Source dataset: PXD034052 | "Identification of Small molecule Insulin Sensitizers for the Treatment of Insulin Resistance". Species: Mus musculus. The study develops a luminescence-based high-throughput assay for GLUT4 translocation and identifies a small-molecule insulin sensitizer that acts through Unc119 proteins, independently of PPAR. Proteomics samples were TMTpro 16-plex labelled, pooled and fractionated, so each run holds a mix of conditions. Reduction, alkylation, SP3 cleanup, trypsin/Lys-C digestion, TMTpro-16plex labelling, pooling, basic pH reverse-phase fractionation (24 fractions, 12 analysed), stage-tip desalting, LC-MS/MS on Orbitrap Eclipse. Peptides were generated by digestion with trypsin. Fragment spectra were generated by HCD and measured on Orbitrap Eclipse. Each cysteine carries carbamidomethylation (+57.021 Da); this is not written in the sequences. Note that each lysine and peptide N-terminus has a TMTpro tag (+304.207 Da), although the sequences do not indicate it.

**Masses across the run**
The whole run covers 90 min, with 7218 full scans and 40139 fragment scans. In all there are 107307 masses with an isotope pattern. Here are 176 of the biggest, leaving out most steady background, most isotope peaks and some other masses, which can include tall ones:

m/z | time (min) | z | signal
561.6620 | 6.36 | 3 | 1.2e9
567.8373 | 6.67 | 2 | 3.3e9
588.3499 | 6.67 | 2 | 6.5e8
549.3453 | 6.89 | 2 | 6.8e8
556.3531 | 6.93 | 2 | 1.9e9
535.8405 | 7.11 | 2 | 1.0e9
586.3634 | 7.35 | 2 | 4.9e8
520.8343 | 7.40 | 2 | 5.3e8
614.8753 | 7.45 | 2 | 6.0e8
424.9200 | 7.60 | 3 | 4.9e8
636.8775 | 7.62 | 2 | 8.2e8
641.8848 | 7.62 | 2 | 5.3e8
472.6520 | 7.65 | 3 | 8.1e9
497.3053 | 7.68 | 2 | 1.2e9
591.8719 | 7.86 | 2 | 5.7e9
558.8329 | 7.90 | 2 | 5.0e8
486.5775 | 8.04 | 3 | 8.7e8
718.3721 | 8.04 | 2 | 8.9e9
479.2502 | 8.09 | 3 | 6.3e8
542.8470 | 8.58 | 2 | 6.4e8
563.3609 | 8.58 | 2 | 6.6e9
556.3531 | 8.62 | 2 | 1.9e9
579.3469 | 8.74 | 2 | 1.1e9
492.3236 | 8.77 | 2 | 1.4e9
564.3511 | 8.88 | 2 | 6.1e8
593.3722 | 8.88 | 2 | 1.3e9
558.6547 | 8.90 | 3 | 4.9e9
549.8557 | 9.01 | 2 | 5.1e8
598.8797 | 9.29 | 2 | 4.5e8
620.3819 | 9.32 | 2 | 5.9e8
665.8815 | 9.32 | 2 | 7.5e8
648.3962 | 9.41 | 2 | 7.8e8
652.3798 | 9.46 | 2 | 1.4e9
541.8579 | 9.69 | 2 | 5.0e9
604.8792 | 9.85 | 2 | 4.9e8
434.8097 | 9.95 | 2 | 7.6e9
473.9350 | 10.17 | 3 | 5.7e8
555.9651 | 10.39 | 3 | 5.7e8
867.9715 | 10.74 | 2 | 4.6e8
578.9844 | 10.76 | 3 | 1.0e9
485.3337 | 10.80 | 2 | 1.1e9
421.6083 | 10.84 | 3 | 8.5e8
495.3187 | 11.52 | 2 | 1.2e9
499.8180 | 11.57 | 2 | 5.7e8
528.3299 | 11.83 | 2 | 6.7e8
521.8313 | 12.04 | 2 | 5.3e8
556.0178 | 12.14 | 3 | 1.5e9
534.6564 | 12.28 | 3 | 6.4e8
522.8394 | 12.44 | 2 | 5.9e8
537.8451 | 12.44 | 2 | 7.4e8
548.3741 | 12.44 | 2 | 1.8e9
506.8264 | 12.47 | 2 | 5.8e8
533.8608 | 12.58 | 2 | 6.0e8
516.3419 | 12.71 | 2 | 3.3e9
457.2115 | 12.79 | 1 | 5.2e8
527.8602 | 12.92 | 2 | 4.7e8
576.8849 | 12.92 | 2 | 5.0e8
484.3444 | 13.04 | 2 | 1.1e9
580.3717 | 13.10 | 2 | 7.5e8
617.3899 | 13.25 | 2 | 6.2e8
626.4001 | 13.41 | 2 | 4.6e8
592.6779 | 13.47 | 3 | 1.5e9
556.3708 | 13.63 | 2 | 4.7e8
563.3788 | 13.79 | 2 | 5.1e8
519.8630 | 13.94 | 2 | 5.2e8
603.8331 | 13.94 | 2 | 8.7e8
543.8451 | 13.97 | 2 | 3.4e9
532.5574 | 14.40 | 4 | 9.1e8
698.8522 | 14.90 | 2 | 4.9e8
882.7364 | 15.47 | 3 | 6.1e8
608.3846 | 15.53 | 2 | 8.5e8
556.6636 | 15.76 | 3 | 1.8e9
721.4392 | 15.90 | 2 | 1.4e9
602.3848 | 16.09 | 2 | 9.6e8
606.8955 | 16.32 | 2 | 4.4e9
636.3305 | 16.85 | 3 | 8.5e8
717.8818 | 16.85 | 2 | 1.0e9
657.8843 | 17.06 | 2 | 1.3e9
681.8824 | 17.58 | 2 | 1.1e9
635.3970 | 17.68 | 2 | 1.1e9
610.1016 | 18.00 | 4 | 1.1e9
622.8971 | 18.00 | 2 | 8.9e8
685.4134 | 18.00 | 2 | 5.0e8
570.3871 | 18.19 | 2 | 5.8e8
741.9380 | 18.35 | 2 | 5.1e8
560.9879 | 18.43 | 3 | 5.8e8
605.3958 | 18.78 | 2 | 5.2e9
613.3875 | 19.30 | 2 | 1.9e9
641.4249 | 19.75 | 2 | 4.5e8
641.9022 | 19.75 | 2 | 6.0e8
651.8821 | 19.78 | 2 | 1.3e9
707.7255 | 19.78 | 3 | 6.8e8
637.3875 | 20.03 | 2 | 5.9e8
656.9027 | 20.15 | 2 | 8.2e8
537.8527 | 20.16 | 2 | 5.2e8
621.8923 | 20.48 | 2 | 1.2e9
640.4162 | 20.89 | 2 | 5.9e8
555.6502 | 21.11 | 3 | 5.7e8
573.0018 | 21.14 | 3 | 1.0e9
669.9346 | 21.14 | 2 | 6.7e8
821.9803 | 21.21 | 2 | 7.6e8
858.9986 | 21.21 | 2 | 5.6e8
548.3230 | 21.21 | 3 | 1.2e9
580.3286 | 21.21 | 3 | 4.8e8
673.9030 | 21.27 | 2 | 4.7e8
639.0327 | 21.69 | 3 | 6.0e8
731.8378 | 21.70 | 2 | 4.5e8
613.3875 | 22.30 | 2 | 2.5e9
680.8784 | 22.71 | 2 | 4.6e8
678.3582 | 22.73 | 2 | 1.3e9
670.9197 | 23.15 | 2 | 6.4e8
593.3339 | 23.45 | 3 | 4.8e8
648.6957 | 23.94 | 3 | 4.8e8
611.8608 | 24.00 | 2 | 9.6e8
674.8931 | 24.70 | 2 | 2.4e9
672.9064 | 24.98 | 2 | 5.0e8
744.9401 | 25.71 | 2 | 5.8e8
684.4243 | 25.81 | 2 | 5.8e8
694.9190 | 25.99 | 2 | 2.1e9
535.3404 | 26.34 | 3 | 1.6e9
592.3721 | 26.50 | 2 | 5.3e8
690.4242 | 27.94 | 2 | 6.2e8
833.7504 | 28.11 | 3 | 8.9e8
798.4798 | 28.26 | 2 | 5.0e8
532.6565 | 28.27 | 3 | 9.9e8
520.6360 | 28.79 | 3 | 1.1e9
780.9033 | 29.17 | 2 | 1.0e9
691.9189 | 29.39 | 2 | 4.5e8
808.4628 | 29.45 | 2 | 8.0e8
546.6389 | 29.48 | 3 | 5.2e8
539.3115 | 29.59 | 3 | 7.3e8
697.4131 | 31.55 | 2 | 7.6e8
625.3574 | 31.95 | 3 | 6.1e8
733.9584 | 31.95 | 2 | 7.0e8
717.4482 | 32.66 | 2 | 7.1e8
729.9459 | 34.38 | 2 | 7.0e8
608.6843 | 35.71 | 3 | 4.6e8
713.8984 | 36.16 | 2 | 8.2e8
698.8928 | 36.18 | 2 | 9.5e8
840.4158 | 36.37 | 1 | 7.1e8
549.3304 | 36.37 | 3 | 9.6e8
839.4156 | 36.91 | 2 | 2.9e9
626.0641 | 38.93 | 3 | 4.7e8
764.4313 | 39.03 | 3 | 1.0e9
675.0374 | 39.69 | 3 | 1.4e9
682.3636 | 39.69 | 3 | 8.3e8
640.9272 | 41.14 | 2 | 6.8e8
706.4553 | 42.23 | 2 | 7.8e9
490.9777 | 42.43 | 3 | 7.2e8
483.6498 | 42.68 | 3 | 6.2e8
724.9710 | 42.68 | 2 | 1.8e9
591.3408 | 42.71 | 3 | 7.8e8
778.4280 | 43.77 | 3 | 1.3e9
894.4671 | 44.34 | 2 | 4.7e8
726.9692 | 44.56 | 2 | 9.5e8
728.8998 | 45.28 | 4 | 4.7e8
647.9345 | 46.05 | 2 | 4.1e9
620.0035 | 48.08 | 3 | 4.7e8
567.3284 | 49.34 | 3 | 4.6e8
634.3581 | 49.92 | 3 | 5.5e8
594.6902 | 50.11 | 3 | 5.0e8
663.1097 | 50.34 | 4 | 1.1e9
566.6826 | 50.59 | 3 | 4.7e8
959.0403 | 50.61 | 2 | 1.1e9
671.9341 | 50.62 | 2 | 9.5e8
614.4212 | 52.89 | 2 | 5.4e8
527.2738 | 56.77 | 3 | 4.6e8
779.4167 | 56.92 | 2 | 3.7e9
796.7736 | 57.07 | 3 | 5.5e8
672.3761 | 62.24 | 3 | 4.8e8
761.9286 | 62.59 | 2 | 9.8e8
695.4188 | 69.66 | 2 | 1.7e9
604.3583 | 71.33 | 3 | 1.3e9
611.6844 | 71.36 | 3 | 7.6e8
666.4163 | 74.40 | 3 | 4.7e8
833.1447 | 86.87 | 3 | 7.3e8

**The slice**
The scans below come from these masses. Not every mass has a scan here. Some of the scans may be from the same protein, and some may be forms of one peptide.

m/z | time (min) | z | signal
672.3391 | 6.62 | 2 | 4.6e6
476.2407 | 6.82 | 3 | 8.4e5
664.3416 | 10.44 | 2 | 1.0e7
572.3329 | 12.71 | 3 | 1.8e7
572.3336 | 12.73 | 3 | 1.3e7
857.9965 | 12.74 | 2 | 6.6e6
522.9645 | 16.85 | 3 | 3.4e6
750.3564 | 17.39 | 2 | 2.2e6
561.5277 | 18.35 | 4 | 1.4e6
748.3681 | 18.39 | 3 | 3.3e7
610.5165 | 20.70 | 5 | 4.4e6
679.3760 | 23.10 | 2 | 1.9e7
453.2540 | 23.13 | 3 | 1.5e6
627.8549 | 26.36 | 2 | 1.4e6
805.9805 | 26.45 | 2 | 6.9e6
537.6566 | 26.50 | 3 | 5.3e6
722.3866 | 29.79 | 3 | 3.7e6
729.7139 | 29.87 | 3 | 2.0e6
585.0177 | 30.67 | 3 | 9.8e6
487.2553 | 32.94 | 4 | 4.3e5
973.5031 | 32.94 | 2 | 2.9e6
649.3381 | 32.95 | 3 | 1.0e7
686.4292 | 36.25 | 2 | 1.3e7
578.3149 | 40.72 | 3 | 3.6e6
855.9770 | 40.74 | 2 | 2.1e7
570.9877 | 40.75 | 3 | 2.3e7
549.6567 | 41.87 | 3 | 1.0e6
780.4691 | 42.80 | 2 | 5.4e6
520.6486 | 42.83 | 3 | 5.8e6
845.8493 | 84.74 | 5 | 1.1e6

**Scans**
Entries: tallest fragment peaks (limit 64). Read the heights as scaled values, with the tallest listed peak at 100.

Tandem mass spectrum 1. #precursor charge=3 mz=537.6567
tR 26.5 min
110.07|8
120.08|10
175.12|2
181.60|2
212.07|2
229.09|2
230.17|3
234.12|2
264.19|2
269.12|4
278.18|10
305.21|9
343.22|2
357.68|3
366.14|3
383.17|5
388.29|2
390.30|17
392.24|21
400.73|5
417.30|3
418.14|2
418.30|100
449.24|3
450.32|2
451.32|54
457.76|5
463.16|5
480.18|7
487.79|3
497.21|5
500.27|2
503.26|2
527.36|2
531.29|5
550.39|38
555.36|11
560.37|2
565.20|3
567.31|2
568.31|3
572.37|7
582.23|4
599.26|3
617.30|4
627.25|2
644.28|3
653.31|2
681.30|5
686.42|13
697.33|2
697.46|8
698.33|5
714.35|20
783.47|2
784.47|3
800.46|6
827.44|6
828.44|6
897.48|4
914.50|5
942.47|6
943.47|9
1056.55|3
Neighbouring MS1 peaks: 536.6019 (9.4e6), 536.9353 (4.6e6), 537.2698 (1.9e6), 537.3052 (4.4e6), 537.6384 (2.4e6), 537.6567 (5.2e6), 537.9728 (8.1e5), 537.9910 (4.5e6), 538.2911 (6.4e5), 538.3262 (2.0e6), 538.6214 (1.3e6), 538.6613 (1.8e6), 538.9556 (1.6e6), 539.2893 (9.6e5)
Assignments: 451.32 is y1 +K | 550.39 is y2 +V | 697.46 is y3 +F | 418.30 is b1 +I | 572.37 is b3 +PG | 686.42 is b4 +N | 800.46 is b5 +N | 914.50 is b6 +N | 897.48 is b6-NH3 | 390.30 is a1 | 229.09 is internal NN | 269.12 is internal PGN | 383.17 is internal PGNN | 497.21 is internal PGNNN | 644.28 is internal PGNNNF | 120.08 is imm(F) | 305.21 is cleaved tag
Candidate: IPGNNNFVK (prob. 99%)
From: Glycerol kinase (Gk, Q64516)

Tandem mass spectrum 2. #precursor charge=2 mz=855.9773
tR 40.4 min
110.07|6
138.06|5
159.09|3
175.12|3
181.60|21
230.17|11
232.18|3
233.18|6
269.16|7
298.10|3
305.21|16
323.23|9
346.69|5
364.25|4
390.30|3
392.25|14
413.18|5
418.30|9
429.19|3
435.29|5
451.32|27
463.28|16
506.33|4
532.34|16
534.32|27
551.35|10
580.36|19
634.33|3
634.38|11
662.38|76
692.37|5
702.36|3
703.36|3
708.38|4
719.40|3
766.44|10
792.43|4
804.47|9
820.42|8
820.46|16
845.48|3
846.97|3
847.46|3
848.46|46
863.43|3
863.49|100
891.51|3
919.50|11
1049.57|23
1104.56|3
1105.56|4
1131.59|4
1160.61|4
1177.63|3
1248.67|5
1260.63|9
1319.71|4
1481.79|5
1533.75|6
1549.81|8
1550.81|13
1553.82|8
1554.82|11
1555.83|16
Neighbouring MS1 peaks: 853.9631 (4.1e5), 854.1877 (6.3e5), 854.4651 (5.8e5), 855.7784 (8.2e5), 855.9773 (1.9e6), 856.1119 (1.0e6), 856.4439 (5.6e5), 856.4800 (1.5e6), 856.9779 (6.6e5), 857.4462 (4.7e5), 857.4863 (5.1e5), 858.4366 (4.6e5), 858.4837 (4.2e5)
Assignments: 451.32 is y1 +K | 580.36 is y2 +E | 766.44 is y3 +W | 863.49 is y4 +P | 1049.57 is y5 +W | 1177.63 is y6 +Q | 1248.67 is y7 +A | 1319.71 is y8 +A | 392.25 is b1 +S | 463.28 is b2 +A | 534.32 is b3 +A | 662.38 is b4 +Q | 848.46 is b5 +W | 1131.59 is b7 +PW | 1260.63 is b8 +E | 845.48 is y4-H2O | 1160.61 is y6-NH3 | 364.25 is a1 | 435.29 is a2 | 506.33 is a3 | 634.38 is a4 | 820.46 is a5 | 846.97 is precursor-H2O²⁺ | 847.46 is precursor-NH3²⁺ | 413.18 is internal PWE | 159.09 is imm(W) | 305.21 is cleaved tag
Candidate: SAAQWPWEK (prob. 99%)
From: Protein O-glucosyltransferase 1 (Poglut1, Q8BYB9)

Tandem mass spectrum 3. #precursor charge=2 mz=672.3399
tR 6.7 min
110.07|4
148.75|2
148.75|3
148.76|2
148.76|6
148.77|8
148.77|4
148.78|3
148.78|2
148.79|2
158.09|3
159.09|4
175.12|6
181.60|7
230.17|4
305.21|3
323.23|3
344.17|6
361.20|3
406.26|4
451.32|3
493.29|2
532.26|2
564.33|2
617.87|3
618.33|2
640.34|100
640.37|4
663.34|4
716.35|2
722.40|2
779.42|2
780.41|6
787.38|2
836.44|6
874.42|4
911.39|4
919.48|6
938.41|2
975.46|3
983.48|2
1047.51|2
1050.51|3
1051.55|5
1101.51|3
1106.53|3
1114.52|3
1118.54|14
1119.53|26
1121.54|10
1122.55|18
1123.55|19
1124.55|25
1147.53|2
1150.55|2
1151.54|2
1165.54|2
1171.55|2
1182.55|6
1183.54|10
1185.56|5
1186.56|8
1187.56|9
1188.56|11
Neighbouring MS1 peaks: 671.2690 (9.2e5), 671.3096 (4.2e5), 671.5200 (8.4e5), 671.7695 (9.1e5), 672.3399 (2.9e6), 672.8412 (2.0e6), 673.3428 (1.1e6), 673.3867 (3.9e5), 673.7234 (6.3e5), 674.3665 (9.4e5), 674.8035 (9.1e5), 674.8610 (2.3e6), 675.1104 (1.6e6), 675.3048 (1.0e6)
Assignments: 175.12 is y1 +R | 361.20 is y2 +W | 938.41 is y9 | 406.26 is b1 +T | 493.29 is b2 +S | 564.33 is b3 +A | 722.40 is b5 +GT | 779.42 is b6 +G | 836.44 is b7 +G | 983.48 is b8 +M(ox) | 158.09 is y1-NH3 | 344.17 is y2-NH3 | 716.35 is y7-CH4SO | 787.38 is y8-CH4SO | 874.42 is y9-CH4SO | 919.48 is b8-CH4SO | 1151.54 is b9-H2O | 640.34 is precursor-CH4SO²⁺ | 159.09 is imm(W) | 305.21 is cleaved tag
Candidate: TSAGTGGM(ox)WR (prob. 90%)
From: Protein transport protein Sec61 subunit beta (Sec61b, Q9CQS8)

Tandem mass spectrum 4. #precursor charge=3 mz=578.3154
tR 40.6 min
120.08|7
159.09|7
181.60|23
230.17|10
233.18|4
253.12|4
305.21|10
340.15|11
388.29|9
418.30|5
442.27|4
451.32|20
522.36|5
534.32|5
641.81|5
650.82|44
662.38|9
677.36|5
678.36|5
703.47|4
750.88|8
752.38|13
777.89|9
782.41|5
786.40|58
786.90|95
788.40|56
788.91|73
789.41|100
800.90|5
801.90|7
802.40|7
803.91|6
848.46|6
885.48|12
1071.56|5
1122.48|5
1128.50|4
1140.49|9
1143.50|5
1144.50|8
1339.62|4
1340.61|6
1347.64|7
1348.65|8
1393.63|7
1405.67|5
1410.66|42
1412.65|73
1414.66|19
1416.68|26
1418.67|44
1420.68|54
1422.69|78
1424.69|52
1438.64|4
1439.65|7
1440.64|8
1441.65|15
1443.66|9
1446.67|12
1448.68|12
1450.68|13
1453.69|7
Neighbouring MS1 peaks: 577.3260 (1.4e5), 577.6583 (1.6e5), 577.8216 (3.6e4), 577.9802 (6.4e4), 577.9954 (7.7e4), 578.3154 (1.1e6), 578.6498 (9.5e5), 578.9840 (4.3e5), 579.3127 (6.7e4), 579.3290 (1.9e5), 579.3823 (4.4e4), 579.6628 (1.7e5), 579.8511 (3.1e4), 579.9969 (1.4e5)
Assignments: 451.32 is y1 +K | 885.48 is y4 +PWE(na) | 1071.56 is y5 +W | 534.32 is b3 +SAA | 662.38 is b4 +Q | 848.46 is b5 +W | 159.09 is imm(W) | 305.21 is cleaved tag
Candidate: SAAQWPWEK, carrying a sodium ion in place of a proton (+21.982 Da) at an undetermined site (prob. 30%)
From: Protein O-glucosyltransferase 1 (Poglut1, Q8BYB9), if the peptide is right

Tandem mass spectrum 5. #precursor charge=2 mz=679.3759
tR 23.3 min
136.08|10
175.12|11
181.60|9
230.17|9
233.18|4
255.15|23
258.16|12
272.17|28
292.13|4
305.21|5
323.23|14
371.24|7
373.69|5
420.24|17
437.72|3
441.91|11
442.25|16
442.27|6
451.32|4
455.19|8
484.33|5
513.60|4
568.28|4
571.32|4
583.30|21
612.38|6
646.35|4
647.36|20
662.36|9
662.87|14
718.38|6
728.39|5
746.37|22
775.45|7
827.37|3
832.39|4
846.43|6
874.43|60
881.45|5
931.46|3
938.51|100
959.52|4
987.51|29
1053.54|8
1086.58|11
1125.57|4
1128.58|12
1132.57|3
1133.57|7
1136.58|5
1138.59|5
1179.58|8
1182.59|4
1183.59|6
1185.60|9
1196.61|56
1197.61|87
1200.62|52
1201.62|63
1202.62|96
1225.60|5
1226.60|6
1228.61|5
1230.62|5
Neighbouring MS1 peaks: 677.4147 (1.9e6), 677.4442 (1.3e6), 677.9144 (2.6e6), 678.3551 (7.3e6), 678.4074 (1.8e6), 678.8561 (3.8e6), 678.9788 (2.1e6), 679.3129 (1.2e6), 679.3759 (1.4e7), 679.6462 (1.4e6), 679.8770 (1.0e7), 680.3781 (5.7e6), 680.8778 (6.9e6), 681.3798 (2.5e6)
Assignments: 175.12 is y1 +R | 272.17 is y2 +P | 371.24 is y3 +V | 484.33 is y4 +I | 612.38 is y5 +Q | 775.45 is y6 +Y | 938.51 is y7 +Y | 420.24 is b1 +D | 583.30 is b2 +Y | 746.37 is b3 +Y | 874.43 is b4 +Q | 987.51 is b5 +I | 1086.58 is b6 +V | 255.15 is y2-NH3 | 718.38 is a3 | 846.43 is a4 | 959.52 is a5 | 455.19 is internal YYQ | 568.28 is internal YYQI | 136.08 is imm(Y) | 305.21 is cleaved tag
Candidate: DYYQIVPR (prob. 99%)
From: Protein O-glucosyltransferase 1 (Poglut1, Q8BYB9)

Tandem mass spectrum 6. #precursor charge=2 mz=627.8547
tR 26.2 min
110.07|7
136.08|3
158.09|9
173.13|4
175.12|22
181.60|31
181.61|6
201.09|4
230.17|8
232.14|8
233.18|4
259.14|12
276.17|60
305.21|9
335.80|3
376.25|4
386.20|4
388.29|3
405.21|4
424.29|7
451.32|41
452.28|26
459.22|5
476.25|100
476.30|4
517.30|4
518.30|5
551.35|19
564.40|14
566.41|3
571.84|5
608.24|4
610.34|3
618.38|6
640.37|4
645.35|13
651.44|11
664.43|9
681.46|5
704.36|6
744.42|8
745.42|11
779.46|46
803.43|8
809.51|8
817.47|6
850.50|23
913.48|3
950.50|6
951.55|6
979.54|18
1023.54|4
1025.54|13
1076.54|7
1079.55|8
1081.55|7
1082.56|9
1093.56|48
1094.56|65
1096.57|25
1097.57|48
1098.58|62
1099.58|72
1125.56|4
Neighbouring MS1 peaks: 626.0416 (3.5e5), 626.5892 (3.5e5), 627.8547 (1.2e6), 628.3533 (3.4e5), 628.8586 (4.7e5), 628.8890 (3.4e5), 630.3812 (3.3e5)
Assignments: 175.12 is y1 +R | 276.17 is y2 +T | 405.21 is y3 +E | 476.25 is y4 +A | 704.36 is y6 +LD | 803.43 is y7 +V | 452.28 is b1 +F | 551.35 is b2 +V | 664.43 is b3 +L | 779.46 is b4 +D | 850.50 is b5 +A | 979.54 is b6 +E | 158.09 is y1-NH3 | 259.14 is y2-NH3 | 459.22 is y4-NH3 | 424.29 is a1 | 951.55 is a6 | 305.21 is cleaved tag
Candidate: FVLDAETR (prob. 99%)
From: Echinoderm microtubule-associated protein-like 4 (Eml4, Q3UMY5)

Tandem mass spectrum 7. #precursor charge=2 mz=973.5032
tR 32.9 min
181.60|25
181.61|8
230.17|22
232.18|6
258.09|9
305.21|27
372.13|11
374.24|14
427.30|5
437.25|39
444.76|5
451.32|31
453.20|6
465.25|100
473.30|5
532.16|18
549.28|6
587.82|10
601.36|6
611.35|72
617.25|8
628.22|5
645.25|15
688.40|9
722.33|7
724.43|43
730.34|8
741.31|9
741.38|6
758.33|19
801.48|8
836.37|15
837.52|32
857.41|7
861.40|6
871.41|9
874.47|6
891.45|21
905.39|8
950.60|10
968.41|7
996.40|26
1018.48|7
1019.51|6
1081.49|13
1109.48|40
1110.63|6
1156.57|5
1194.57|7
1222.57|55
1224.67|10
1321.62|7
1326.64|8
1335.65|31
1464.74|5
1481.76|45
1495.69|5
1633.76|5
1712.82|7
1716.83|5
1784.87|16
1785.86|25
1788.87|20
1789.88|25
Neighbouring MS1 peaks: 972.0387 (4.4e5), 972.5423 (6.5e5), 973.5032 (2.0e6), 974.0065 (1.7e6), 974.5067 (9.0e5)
Assignments: 451.32 is y1 +K | 611.35 is y2 +C | 724.43 is y3 +I | 837.52 is y4 +L | 950.60 is y5 +L | 1110.63 is y6 +C | 1224.67 is y7 +N | 1481.76 is y9 +PC | 741.38 is y9²⁺ | 465.25 is b1 +C | 722.33 is b3 +PC | 836.37 is b4 +N | 996.40 is b5 +C | 1109.48 is b6 +L | 1222.57 is b7 +L | 1335.65 is b8 +I | 1495.69 is b9 +C | 1464.74 is y9-NH3 | 437.25 is a1 | 968.41 is a5 | 1081.49 is a6 | 1194.57 is a7 | 258.09 is internal PC | 372.13 is internal PCN | 532.16 is internal PCNC | 645.25 is internal PCNCL | 758.33 is internal PCNCLL | 305.21 is cleaved tag
Candidate: CPCNCLLICK (prob. 99%)
From: Type 1 phosphatidylinositol 4,5-bisphosphate 4-phosphatase (Pip4p1, Q3TWL2) (or a close relative)

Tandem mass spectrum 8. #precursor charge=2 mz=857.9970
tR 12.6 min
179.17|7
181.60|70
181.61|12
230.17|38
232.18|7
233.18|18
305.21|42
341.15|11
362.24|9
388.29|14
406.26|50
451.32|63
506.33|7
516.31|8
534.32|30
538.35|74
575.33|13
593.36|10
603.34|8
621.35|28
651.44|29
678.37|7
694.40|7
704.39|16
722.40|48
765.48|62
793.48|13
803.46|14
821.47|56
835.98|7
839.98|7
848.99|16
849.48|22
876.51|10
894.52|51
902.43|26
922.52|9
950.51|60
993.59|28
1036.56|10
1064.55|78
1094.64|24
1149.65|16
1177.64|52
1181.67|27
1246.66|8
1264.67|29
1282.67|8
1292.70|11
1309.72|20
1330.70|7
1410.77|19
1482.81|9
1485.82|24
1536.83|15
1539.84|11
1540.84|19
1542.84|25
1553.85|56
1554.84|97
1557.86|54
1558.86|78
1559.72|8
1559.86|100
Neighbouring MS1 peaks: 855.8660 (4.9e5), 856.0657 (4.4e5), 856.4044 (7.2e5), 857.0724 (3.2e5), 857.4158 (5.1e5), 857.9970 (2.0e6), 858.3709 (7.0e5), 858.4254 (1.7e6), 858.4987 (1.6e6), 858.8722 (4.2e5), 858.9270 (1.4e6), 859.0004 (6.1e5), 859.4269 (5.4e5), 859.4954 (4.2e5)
Assignments: 451.32 is y1 +K | 538.35 is y2 +S | 651.44 is y3 +L | 765.48 is y4 +N | 894.52 is y5 +E | 993.59 is y6 +V | 1094.64 is y7 +T | 1181.67 is y8 +S | 1309.72 is y9 +Q | 406.26 is b1 +T | 534.32 is b2 +Q | 621.35 is b3 +S | 722.40 is b4 +T | 821.47 is b5 +V | 950.51 is b6 +E | 1064.55 is b7 +N | 1177.64 is b8 +L | 1264.67 is b9 +S | 876.51 is y5-H2O | 1292.70 is y9-NH3 | 516.31 is b2-H2O | 603.34 is b3-H2O | 704.39 is b4-H2O | 803.46 is b5-H2O | 1246.66 is b9-H2O | 506.33 is a2 | 593.36 is a3 | 694.40 is a4 | 793.48 is a5 | 922.52 is a6 | 1036.56 is a7 | 1149.65 is a8 | 848.99 is precursor-H2O²⁺ | 849.48 is precursor-NH3²⁺ | 305.21 is cleaved tag
Candidate: TQSTVENLSK (prob. 99%)
From: Glycerol kinase (Gk, Q64516)

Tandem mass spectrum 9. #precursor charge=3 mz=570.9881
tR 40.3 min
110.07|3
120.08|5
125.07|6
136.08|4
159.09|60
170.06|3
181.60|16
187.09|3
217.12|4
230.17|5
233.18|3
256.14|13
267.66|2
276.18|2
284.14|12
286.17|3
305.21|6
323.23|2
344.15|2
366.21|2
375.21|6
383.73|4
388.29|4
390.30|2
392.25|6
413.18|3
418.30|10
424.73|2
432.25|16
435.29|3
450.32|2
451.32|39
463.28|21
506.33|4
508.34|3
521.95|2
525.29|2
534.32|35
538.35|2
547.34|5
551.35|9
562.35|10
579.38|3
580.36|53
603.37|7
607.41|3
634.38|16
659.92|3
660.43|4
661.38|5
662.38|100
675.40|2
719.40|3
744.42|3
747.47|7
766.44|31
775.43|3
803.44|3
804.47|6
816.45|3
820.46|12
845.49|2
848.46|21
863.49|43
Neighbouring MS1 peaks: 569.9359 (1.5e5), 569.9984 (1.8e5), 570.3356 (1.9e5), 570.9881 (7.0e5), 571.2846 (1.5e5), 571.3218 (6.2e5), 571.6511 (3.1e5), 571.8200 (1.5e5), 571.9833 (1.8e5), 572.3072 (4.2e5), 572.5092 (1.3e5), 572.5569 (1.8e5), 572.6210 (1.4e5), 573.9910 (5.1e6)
The same neutral mass as scan 2, at another charge and at about the same time. Recurring here: scan 2's b2, b3, b4, b5, y1, y2, y3 and y4.
Assignments: 451.32 is y1 +K | 580.36 is y2 +E | 766.44 is y3 +W | 383.73 is y3²⁺ | 863.49 is y4 +P | 432.25 is y4²⁺ | 525.29 is y5²⁺ +W | 392.25 is b1 +S | 463.28 is b2 +A | 534.32 is b3 +A | 662.38 is b4 +Q | 848.46 is b5 +W | 562.35 is y2-H2O | 375.21 is y3-NH3²⁺ | 845.49 is y4-H2O | 435.29 is a2 | 506.33 is a3 | 634.38 is a4 | 820.46 is a5 | 256.14 is internal WP-CO | 284.14 is internal WP | 413.18 is internal PWE | 159.09 is imm(W) | 305.21 is cleaved tag
Candidate: SAAQWPWEK (prob. 99%)
From: Protein O-glucosyltransferase 1 (Poglut1, Q8BYB9)

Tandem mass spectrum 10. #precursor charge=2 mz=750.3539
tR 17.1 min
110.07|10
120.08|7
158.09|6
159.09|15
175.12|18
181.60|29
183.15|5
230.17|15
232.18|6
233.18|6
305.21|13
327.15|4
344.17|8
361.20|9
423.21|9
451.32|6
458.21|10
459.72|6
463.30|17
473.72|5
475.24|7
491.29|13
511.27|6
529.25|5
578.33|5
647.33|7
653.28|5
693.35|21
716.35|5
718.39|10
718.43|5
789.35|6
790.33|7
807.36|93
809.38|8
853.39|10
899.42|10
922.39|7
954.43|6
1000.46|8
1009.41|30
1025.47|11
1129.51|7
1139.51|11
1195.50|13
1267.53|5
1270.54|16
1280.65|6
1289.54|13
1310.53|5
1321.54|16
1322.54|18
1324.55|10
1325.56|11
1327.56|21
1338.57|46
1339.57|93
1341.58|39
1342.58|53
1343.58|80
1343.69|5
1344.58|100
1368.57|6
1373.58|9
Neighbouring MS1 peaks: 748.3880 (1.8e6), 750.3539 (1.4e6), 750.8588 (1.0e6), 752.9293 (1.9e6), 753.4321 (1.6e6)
Assignments: 175.12 is y1 +R | 361.20 is y2 +W | 475.24 is y3 +N | 647.33 is y5 +TA | 807.36 is y6 +C | 922.39 is y7 +D | 1009.41 is y8 +S | 491.29 is b1 +W | 578.33 is b2 +S | 693.35 is b3 +D | 853.39 is b4 +C | 954.43 is b5 +T | 1025.47 is b6 +A | 1139.51 is b7 +N | 158.09 is y1-NH3 | 344.17 is y2-NH3 | 458.21 is y3-NH3 | 529.25 is y4-NH3 | 789.35 is y6-H2O | 790.33 is y6-NH3 | 463.30 is a1 | 159.09 is imm(W) | 305.21 is cleaved tag
Candidate: WSDCTANWR (prob. 99%)
From: Coiled-coil domain-containing protein 102A (Ccdc102a, Q3TMW1)

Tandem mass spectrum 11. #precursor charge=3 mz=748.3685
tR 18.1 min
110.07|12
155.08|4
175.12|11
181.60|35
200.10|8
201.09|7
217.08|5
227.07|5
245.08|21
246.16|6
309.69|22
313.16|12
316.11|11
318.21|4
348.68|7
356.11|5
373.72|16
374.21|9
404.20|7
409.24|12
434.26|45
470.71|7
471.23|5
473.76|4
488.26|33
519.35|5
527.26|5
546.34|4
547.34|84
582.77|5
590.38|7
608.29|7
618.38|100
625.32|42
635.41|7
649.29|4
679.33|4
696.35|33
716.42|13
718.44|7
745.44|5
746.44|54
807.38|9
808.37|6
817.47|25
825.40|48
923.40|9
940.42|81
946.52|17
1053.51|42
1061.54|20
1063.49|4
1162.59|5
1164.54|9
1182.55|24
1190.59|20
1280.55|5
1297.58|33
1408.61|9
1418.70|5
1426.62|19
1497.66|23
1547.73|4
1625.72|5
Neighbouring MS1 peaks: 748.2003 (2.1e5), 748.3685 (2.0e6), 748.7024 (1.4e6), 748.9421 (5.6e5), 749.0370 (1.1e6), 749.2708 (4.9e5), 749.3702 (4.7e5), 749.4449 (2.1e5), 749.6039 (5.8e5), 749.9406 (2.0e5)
Assignments: 175.12 is y1 +R | 246.16 is y2 +A | 374.21 is y3 +Q | 488.26 is y4 +N | 625.32 is y5 +H | 313.16 is y5²⁺ | 696.35 is y6 +A | 348.68 is y6²⁺ | 825.40 is y7 +E | 940.42 is y8 +D | 470.71 is y8²⁺ | 1053.51 is y9 +L | 527.26 is y9²⁺ | 1182.55 is y10 +E | 1297.58 is y11 +D | 649.29 is y11²⁺ | 1426.62 is y12 +E | 1497.66 is y13 +A | 1625.72 is y14 +Q | 434.26 is b1 +E | 547.34 is b2 +L | 618.38 is b3 +A | 746.44 is b4 +Q | 817.47 is b5 +A | 946.52 is b6 +E | 1061.54 is b7 +D | 1190.59 is b8 +E | 1418.70 is b10 +LD | 1547.73 is b11 +E | 471.23 is y4-NH3 | 608.29 is y5-NH3 | 679.33 is y6-NH3 | 807.38 is y7-H2O | 808.37 is y7-NH3 | 404.20 is y7-H2O²⁺ | 923.40 is y8-NH3 | 1164.54 is y10-H2O | 582.77 is y10-H2O²⁺ | 1280.55 is y11-NH3 | 1408.61 is y12-H2O | 519.35 is a2 | 590.38 is a3 | 718.44 is a4 | 1162.59 is a8 | 200.10 is internal AQ | 201.09 is internal AE | 217.08 is internal ED-CO | 227.07 is internal ED-H2O | 245.08 is internal ED | 316.11 is internal AED | 110.07 is imm(H)
Candidate: ELAQAEDELDEAHNQAR (prob. 99%)
From: Coiled-coil domain-containing protein 102A (Ccdc102a, Q3TMW1)

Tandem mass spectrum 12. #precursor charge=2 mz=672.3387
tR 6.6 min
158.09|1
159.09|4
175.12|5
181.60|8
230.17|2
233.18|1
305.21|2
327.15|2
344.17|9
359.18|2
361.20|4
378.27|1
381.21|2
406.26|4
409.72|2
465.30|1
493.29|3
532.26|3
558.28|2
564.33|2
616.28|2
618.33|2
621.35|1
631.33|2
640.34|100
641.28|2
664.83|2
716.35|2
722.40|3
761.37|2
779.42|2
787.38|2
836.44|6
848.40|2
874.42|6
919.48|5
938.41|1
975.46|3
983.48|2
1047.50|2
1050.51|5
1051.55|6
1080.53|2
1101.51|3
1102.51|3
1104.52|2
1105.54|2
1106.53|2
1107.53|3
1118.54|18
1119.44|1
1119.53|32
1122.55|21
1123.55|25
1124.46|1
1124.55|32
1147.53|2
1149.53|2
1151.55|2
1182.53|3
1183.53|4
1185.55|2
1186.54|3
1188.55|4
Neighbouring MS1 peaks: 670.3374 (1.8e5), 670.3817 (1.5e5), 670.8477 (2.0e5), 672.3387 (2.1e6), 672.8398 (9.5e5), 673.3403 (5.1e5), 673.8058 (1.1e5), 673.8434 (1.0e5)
Same precursor as scan 3 and at about the same time. The peaks in common include scan 3's b3, b5, b6, b7, b8, y1, y2 and y9.
Assignments: 175.12 is y1 +R | 361.20 is y2 +W | 938.41 is y9 | 406.26 is b1 +T | 493.29 is b2 +S | 564.33 is b3 +A | 621.35 is b4 +G | 722.40 is b5 +T | 779.42 is b6 +G | 836.44 is b7 +G | 983.48 is b8 +M(ox) | 158.09 is y1-NH3 | 344.17 is y2-NH3 | 558.28 is y5-CH4SO | 716.35 is y7-CH4SO | 787.38 is y8-CH4SO | 874.42 is y9-CH4SO | 919.48 is b8-CH4SO | 1151.55 is b9-H2O | 378.27 is a1 | 465.30 is a2 | 640.34 is precursor-CH4SO²⁺ | 159.09 is imm(W) | 305.21 is cleaved tag
Candidate: TSAGTGGM(ox)WR (prob. 90%)
From: Protein transport protein Sec61 subunit beta (Sec61b, Q9CQS8)

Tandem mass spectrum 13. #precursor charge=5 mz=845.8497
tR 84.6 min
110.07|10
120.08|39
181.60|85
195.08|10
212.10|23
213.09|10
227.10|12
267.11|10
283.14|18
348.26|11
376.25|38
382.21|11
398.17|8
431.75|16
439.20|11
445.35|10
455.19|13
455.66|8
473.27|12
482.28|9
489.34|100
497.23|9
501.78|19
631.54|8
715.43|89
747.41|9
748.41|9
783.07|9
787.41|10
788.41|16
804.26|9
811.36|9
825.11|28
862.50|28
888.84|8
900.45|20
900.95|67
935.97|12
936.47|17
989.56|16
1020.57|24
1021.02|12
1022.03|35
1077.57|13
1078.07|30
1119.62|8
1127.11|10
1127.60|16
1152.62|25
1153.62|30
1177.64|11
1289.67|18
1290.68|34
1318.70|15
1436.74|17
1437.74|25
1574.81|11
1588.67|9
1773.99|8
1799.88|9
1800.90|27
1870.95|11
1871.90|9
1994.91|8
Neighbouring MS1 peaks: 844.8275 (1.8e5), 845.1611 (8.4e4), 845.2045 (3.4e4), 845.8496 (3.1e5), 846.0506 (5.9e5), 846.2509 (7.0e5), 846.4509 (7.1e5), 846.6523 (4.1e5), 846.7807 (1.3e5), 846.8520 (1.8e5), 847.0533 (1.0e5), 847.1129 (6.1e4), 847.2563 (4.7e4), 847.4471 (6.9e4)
Assignments: 748.41 is y6 | 989.56 is y8 +QL | 1152.62 is y9 +Y | 1289.67 is y10 +H | 1436.74 is y11 +F | 787.41 is y12²⁺ +H | 1799.88 is y14 +PE | 900.45 is y14²⁺ | 1870.95 is y15 +A | 935.97 is y15²⁺ | 1021.02 is y17²⁺ +GL | 1077.57 is y18²⁺ +I | 1127.11 is y19²⁺ +V | 376.25 is b1 +A | 489.34 is b2 +L | 715.43 is b4 +PE | 862.50 is b5 +F | 1020.57 is b7 +TG | 1574.81 is b12-NH3 | 348.26 is a1 | 212.10 is internal PN | 213.09 is internal DP | 227.10 is internal PE | 267.11 is internal EH | 283.14 is internal PNA | 382.21 is internal PNAV | 398.17 is internal DPNA | 455.19 is internal QDPN | 811.36 is internal PEHFHY | 110.07 is imm(H) | 120.08 is imm(F) | 936.47 is y15²⁺ isotope | 1078.07 is y18²⁺ isotope | 1127.60 is y19²⁺ isotope | 1153.62 is y9 isotope | 1437.74 is y11 isotope
Candidate: ALPEFTGVQTQDPNAVVIGLAPEHFHYQLLNQAFR (prob. 99%)
From: Haloacid dehalogenase-like hydrolase domain-containing protein 2 (Hdhd2, Q3UGR5)

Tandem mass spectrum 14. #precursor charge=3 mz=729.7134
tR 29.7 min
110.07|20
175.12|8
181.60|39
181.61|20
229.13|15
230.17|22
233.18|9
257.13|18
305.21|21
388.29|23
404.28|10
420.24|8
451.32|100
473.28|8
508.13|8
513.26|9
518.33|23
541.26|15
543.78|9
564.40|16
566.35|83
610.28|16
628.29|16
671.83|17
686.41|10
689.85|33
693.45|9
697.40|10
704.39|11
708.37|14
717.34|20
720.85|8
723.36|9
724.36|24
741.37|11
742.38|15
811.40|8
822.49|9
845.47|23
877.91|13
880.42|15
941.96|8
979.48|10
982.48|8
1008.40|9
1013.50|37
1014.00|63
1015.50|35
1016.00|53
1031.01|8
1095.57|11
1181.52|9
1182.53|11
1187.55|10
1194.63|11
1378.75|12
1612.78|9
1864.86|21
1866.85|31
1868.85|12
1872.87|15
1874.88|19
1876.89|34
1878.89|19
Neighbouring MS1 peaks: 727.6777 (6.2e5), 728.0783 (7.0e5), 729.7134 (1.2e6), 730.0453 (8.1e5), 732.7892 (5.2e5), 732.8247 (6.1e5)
Assignments: 451.32 is y1 +K | 845.47 is y5 | 982.48 is y6 +D(na) | 1095.57 is y7 +L | 1194.63 is y8 +V | 1378.75 is y10 +AI | 420.24 is b1 +D | 880.42 is b5 | 305.21 is cleaved tag
Candidate: DCTQAIVLDGSYSK with a sodium ion in place of a proton (+21.982 Da) (unlocalised) (prob. 90%)
From: RNA polymerase II-associated protein 3 (Rpap3, Q9D706)

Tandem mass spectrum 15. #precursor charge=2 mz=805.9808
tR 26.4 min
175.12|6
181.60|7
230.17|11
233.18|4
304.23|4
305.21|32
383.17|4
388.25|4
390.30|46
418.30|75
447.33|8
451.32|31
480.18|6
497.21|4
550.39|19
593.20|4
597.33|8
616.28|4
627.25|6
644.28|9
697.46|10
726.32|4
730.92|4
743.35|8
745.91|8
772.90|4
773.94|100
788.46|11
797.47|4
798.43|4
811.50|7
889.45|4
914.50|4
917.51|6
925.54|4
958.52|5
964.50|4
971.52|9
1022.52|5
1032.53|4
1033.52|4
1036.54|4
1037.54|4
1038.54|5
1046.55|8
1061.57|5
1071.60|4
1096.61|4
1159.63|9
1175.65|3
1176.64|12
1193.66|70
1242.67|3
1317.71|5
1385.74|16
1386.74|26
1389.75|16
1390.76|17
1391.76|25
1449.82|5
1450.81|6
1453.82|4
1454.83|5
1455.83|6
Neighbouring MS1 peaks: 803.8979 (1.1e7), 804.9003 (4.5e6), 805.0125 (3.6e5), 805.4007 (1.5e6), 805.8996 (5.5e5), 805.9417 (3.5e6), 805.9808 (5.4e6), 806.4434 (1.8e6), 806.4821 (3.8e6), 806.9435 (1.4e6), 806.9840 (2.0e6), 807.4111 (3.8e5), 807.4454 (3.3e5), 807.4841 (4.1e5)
Same neutral mass as scan 1, in a different charge state and at about the same time. Recurring here: scan 1's b1, b6, y1, y2 and y3.
Assignments: 451.32 is y1 +K | 550.39 is y2 +V | 697.46 is y3 +F | 811.50 is y4 +N | 925.54 is y5 +N | 1096.61 is y7 +GN | 1193.66 is y8 +P | 597.33 is y8²⁺ | 418.30 is b1 +I | 914.50 is b6 | 1061.57 is b7 +F | 1176.64 is y8-NH3 | 390.30 is a1 | 797.47 is precursor-NH3²⁺ | 383.17 is internal PGNN | 497.21 is internal PGNNN | 644.28 is internal PGNNNF | 305.21 is cleaved tag
Candidate: IPGNNNFVK (prob. 99%)
From: Glycerol kinase (Gk, Q64516)

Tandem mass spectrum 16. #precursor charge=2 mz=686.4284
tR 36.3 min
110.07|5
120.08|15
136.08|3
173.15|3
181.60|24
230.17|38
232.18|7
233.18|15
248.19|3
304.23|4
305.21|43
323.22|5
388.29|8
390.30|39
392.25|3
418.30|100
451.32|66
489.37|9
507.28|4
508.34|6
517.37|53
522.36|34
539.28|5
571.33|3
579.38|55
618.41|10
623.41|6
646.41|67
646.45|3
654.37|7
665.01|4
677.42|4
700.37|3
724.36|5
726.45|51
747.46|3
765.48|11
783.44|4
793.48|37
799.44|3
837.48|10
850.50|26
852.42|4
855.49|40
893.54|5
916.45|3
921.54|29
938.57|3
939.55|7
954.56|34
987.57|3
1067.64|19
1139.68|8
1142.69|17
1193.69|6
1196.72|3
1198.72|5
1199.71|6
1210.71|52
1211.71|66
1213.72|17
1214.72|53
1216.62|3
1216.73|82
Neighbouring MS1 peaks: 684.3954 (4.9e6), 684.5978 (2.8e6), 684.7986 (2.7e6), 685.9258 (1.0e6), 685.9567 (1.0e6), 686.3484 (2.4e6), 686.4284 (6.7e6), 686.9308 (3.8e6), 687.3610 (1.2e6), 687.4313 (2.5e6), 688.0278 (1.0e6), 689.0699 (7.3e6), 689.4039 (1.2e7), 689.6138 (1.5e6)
Assignments: 451.32 is y1 +K | 522.36 is y2 +A | 579.38 is y3 +G | 726.45 is y4 +F | 855.49 is y5 +E | 954.56 is y6 +V | 418.30 is b1 +L | 517.37 is b2 +V | 646.41 is b3 +E | 793.48 is b4 +F | 850.50 is b5 +G | 921.54 is b6 +A | 837.48 is y5-H2O | 390.30 is a1 | 489.37 is a2 | 618.41 is a3 | 765.48 is a4 | 893.54 is a6 | 677.42 is precursor-H2O²⁺ | 120.08 is imm(F) | 305.21 is cleaved tag
Candidate: LVEFGAK (prob. 99%)
From: Ras GTPase-activating protein 1 (Rasa1, E9PYG6)

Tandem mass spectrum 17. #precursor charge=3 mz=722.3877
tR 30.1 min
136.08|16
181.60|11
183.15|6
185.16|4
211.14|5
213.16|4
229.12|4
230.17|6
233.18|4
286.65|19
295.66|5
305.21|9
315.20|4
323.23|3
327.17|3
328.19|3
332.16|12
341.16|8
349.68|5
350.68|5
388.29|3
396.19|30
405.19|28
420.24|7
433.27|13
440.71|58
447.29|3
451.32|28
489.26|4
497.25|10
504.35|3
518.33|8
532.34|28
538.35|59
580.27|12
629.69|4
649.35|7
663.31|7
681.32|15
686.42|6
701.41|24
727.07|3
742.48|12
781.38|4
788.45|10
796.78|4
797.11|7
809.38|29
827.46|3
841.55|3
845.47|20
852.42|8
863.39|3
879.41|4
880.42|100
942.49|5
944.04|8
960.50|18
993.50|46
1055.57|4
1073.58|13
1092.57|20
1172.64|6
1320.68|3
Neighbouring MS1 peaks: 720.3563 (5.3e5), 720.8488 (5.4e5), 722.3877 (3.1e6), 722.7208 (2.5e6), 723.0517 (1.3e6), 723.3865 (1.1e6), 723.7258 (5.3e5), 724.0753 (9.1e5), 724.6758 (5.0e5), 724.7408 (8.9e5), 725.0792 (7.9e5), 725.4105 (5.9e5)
Compared with scan 14, the neutral mass is about 21.98 Da lighter. The peaks in common include that scan's b1, b5, y1 and y5. Moved by the same mass: scan 14's y6 to 960.50, y7 to 1073.58, y8 to 1172.64.
Assignments: 451.32 is y1 +K | 538.35 is y2 +S | 701.41 is y3 +Y | 788.45 is y4 +S | 845.47 is y5 +G | 960.50 is y6 +D | 1073.58 is y7 +L | 1172.64 is y8 +V | 420.24 is b1 +D | 580.27 is b2 +C | 681.32 is b3 +T | 809.38 is b4 +Q | 880.42 is b5 +A | 993.50 is b6 +I | 1092.57 is b7 +V | 1320.68 is b9 +LD | 827.46 is y5-H2O | 942.49 is y6-H2O | 1055.57 is y7-H2O | 663.31 is b3-H2O | 863.39 is b5-NH3 | 781.38 is a4 | 852.42 is a5 | 185.16 is internal IV-CO | 213.16 is internal IV | 229.12 is internal LD | 328.19 is internal VLD | 136.08 is imm(Y) | 305.21 is cleaved tag
Candidate: DCTQAIVLDGSYSK (prob. 99%)
From: RNA polymerase II-associated protein 3 (Rpap3, Q9D706)

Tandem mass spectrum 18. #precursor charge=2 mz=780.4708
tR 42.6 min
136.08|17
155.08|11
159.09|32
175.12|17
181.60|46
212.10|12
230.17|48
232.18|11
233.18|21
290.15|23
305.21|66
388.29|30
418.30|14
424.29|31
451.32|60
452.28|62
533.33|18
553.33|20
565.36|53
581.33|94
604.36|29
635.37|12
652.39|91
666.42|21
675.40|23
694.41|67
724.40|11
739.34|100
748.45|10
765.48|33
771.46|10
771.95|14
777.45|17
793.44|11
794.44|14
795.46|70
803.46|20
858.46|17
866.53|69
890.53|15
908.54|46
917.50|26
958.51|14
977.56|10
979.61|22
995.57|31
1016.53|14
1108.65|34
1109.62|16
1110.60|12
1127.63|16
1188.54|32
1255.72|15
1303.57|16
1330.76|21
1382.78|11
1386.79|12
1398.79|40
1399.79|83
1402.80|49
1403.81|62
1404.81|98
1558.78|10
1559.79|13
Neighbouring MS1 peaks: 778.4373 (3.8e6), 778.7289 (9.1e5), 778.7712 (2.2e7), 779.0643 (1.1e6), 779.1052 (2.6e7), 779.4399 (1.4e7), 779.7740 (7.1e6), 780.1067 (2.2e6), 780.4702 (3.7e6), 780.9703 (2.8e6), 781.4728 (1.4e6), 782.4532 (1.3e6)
Assignments: 451.32 is y1 +K | 565.36 is y2 +N | 652.39 is y3 +S | 765.48 is y4 +L | 866.53 is y5 +T | 979.61 is y6 +I | 1108.65 is y7 +E | 452.28 is b1 +F | 581.33 is b2 +E | 694.41 is b3 +I | 795.46 is b4 +T | 908.54 is b5 +L | 995.57 is b6 +S | 1109.62 is b7 +N | 635.37 is y3-NH3 | 748.45 is y4-NH3 | 777.45 is b4-H2O | 890.53 is b5-H2O | 977.56 is b6-H2O | 424.29 is a1 | 553.33 is a2 | 666.42 is a3 | 771.46 is precursor-H2O²⁺ | 771.95 is precursor-NH3²⁺ | 305.21 is cleaved tag
Candidate: FEITLSNK (prob. 99%)
From: Ras GTPase-activating protein 1 (Rasa1, E9PYG6)

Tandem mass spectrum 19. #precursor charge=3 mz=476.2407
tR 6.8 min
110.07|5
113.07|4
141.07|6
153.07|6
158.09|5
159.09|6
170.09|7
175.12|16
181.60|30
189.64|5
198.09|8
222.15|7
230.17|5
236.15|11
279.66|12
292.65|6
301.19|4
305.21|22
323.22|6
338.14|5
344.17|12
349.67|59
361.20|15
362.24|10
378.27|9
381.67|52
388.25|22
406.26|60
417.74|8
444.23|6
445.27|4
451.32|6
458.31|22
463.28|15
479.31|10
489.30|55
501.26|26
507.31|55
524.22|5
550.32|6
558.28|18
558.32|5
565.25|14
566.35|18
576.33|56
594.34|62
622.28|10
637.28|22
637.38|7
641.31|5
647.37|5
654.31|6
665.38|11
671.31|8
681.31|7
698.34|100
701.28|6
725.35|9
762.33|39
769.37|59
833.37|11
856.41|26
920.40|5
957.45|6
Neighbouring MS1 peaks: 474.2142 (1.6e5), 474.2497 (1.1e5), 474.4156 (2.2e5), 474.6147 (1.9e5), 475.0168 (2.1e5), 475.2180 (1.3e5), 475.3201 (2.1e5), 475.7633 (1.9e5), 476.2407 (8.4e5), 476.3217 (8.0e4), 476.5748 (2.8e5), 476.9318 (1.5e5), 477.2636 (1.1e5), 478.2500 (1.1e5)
Against scan 3, the neutral mass is about 83.04 Da heavier. The peaks in common include scan 3's b1, y1 and y2.
Assignments: 175.12 is y1 +R | 361.20 is y2 +W | 565.25 is y4 +GM(ox) | 622.28 is y5 +G | 762.33 is y7 +GT(-h2o) | 381.67 is y7²⁺ | 833.37 is y8 +A | 920.40 is y9 +S | 406.26 is b1 +T | 507.31 is b2 +T | 594.34 is b3 +S | 665.38 is b4 +A | 158.09 is y1-NH3 | 344.17 is y2-NH3 | 444.23 is y3-CH4SO | 501.26 is y4-CH4SO | 558.28 is y5-CH4SO | 641.31 is y6-CH4SO | 698.34 is y7-CH4SO | 349.67 is y7-CH4SO²⁺ | 769.37 is y8-CH4SO | 856.41 is y9-CH4SO | 957.45 is y10-CH4SO | 489.30 is b2-H2O | 576.33 is b3-H2O | 647.37 is b4-H2O | 378.27 is a1 | 479.31 is a2 | 566.35 is a3 | 637.38 is a4 | 113.07 is internal GT(-h2o)-CO | 141.07 is internal GT(-h2o) | 198.09 is internal GT(-h2o)G | 159.09 is imm(W) | 305.21 is cleaved tag
Candidate: TTSAGT(-h2o)GGM(ox)WR (prob. 90%)
From: Protein transport protein Sec61 subunit beta (Sec61b, Q9CQS8)

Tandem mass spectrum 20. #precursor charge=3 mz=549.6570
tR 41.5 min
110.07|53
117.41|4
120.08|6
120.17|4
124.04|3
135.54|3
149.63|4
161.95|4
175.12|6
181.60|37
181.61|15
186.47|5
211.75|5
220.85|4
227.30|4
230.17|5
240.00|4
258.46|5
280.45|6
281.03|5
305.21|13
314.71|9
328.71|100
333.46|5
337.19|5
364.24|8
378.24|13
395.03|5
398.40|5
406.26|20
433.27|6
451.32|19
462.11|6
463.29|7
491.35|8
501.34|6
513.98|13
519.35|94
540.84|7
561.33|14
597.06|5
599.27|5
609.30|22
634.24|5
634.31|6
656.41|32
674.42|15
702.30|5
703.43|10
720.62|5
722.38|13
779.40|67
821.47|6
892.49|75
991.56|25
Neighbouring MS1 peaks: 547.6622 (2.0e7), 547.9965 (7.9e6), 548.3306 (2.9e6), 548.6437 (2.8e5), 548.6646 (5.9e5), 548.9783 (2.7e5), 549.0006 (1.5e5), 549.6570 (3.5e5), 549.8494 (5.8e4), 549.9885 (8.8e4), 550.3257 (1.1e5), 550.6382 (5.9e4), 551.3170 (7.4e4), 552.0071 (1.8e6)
Assignments: 175.12 is y1 +R | 609.30 is y5 | 722.38 is y6 +L | 779.40 is y7 +G | 892.49 is y8 +I | 991.56 is y9 +V | 406.26 is b1 +T | 519.35 is b2 +L | 656.41 is b3 +H | 328.71 is b3²⁺ | 378.24 is b4²⁺ +V | 463.29 is b6²⁺ +IG | 501.34 is b2-H2O | 491.35 is a2 | 110.07 is imm(H) | 120.08 is imm(F) | 305.21 is cleaved tag
Candidate: TLHVIGLGTFER (prob. 99%)
From: Echinoderm microtubule-associated protein-like 4 (Eml4, Q3UMY5)

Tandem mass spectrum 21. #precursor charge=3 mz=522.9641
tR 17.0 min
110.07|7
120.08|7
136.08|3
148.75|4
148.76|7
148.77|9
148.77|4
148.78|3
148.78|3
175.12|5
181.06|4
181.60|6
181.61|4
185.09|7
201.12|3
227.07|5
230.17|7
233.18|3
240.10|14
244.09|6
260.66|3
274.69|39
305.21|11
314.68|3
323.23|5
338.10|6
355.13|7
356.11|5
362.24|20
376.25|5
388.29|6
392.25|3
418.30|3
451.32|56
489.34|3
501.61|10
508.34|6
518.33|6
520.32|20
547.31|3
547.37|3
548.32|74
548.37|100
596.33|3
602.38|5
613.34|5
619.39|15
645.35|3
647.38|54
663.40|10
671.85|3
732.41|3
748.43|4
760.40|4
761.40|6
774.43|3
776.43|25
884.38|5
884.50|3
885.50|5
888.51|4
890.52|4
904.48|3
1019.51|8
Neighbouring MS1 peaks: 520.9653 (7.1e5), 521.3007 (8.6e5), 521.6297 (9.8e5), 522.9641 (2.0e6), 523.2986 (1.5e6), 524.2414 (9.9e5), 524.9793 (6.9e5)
Assignments: 451.32 is y1 +K | 548.37 is y2 +P | 274.69 is y2²⁺ | 663.40 is y3 +D | 362.24 is b1 +G | 548.32 is b2 +W | 647.38 is b3 +V | 776.43 is b4 +E | 904.48 is b5 +Q | 1019.51 is b6 +D | 774.43 is y4-NH3 | 520.32 is a2 | 619.39 is a3 | 748.43 is a4 | 244.09 is internal QD | 305.21 is cleaved tag
Candidate: GWVEQDPK (prob. 99%)
From: Glycerol kinase (Gk, Q64516) (or a close relative)

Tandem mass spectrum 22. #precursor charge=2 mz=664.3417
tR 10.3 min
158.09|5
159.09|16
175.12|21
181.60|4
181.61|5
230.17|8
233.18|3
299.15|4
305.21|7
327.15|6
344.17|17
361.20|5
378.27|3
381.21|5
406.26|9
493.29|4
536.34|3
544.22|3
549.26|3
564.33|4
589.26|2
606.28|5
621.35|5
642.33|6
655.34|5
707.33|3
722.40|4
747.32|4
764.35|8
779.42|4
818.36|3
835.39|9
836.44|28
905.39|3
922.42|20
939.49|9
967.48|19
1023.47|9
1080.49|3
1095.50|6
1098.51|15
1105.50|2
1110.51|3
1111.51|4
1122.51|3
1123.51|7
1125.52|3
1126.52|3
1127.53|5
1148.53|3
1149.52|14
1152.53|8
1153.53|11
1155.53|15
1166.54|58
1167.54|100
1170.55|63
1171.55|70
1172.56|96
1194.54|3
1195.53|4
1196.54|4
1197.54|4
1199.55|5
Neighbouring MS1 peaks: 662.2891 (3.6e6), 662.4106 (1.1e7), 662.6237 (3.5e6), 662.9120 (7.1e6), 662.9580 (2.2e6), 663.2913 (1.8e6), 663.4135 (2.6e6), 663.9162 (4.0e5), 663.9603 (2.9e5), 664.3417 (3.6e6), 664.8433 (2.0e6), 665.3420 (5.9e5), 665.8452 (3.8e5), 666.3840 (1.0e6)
Compared with scan 12, this peptide measures about 15.99 Da lighter. The peaks in common include that scan's b2, b3, b4, b5, b6, b7, y1 and y2. Moved by the same mass: that scan's b8 to 967.48, y9 to 922.42.
Assignments: 175.12 is y1 +R | 361.20 is y2 +W | 549.26 is y4 +GM | 606.28 is y5 +G | 707.33 is y6 +T | 764.35 is y7 +G | 835.39 is y8 +A | 922.42 is y9 +S | 406.26 is b1 +T | 493.29 is b2 +S | 564.33 is b3 +A | 621.35 is b4 +G | 722.40 is b5 +T | 779.42 is b6 +G | 836.44 is b7 +G | 967.48 is b8 +M | 158.09 is y1-NH3 | 344.17 is y2-NH3 | 589.26 is y5-NH3 | 747.32 is y7-NH3 | 818.36 is y8-NH3 | 905.39 is y9-NH3 | 378.27 is a1 | 536.34 is a3 | 939.49 is a8 | 655.34 is precursor-H2O²⁺ | 159.09 is imm(W) | 305.21 is cleaved tag
Candidate: TSAGTGGMWR (prob. 99%)
From: Protein transport protein Sec61 subunit beta (Sec61b, Q9CQS8)

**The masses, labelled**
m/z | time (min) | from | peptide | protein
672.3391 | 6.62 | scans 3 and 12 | TSAGTGGM(ox)WR | Sec61b
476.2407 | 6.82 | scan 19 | TTSAGT(-h2o)GGM(ox)WR | Sec61b
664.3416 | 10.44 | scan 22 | TSAGTGGMWR | Sec61b
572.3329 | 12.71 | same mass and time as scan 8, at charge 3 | TQSTVENLSK | Gk
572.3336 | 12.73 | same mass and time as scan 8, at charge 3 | TQSTVENLSK | Gk
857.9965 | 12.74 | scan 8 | TQSTVENLSK | Gk
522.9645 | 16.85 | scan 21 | GWVEQDPK | Gk (or a close relative)
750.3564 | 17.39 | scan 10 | WSDCTANWR | Ccdc102a
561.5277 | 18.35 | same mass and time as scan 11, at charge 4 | ELAQAEDELDEAHNQAR | Ccdc102a
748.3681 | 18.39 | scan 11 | ELAQAEDELDEAHNQAR | Ccdc102a
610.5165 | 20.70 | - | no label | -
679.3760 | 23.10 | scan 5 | DYYQIVPR | Poglut1
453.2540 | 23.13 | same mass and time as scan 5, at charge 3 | DYYQIVPR | Poglut1
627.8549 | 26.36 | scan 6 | FVLDAETR | Eml4
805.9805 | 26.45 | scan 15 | IPGNNNFVK | Gk
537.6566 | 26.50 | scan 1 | IPGNNNFVK | Gk
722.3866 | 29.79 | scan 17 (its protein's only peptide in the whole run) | DCTQAIVLDGSYSK | Rpap3 (rests on one peptide)
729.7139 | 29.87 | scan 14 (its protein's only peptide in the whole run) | DCTQAIVLDGSYSK and a sodium ion in place of a proton (+21.982 Da), position not fixed by the fragments | Rpap3 (rests on one peptide)
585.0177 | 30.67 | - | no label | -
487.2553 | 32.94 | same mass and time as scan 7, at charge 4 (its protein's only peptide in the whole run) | CPCNCLLICK | Pip4p1 (or a close relative) (rests on one peptide)
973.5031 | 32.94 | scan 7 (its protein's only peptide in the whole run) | CPCNCLLICK | Pip4p1 (or a close relative) (rests on one peptide)
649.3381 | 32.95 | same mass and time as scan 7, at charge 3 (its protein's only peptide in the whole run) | CPCNCLLICK | Pip4p1 (or a close relative) (rests on one peptide)
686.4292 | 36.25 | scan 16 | LVEFGAK | Rasa1
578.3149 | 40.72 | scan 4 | SAAQWPWEK with a sodium ion in place of a proton (+21.982 Da); the site is not settled (only a guess) | Poglut1, if the peptide is right
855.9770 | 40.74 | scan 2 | SAAQWPWEK | Poglut1
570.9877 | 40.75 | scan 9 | SAAQWPWEK | Poglut1
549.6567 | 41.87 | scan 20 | TLHVIGLGTFER | Eml4
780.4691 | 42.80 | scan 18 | FEITLSNK | Rasa1
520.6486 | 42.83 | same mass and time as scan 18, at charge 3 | FEITLSNK | Rasa1
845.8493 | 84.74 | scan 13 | ALPEFTGVQTQDPNAVVIGLAPEHFHYQLLNQAFR | Hdhd2

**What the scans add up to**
- Scans 1, 8, 15 and 21: 3 peptides of Glycerol kinase (Gk, Q64516). These scans cover residues 51-58, 119-128 and 130-138 of its 559 residues. 1 of the peptides could also come from a close relative.
- Scans 2, 5 and 9: 2 peptides of Protein O-glucosyltransferase 1 (Poglut1, Q8BYB9). These scans cover residues 194-202 and 379-386 of its 392 residues. Scan 4 may belong here too.
- Scans 3, 12, 19 and 22: 2 peptides of Protein transport protein Sec61 subunit beta (Sec61b, Q9CQS8). These scans cover residues 47-57 of its 96 residues.
- Scans 6 and 20: 2 peptides of Echinoderm microtubule-associated protein-like 4 (Eml4, Q3UMY5). These scans cover residues 364-375 and 669-676 of its 988 residues.
- Scans 10 and 11: 2 peptides of Coiled-coil domain-containing protein 102A (Ccdc102a, Q3TMW1). These scans cover residues 96-104 and 465-481 of its 549 residues.
- Scans 16 and 18: 2 peptides of Ras GTPase-activating protein 1 (Rasa1, E9PYG6). These scans cover residues 645-652 and 934-940 of its 1038 residues.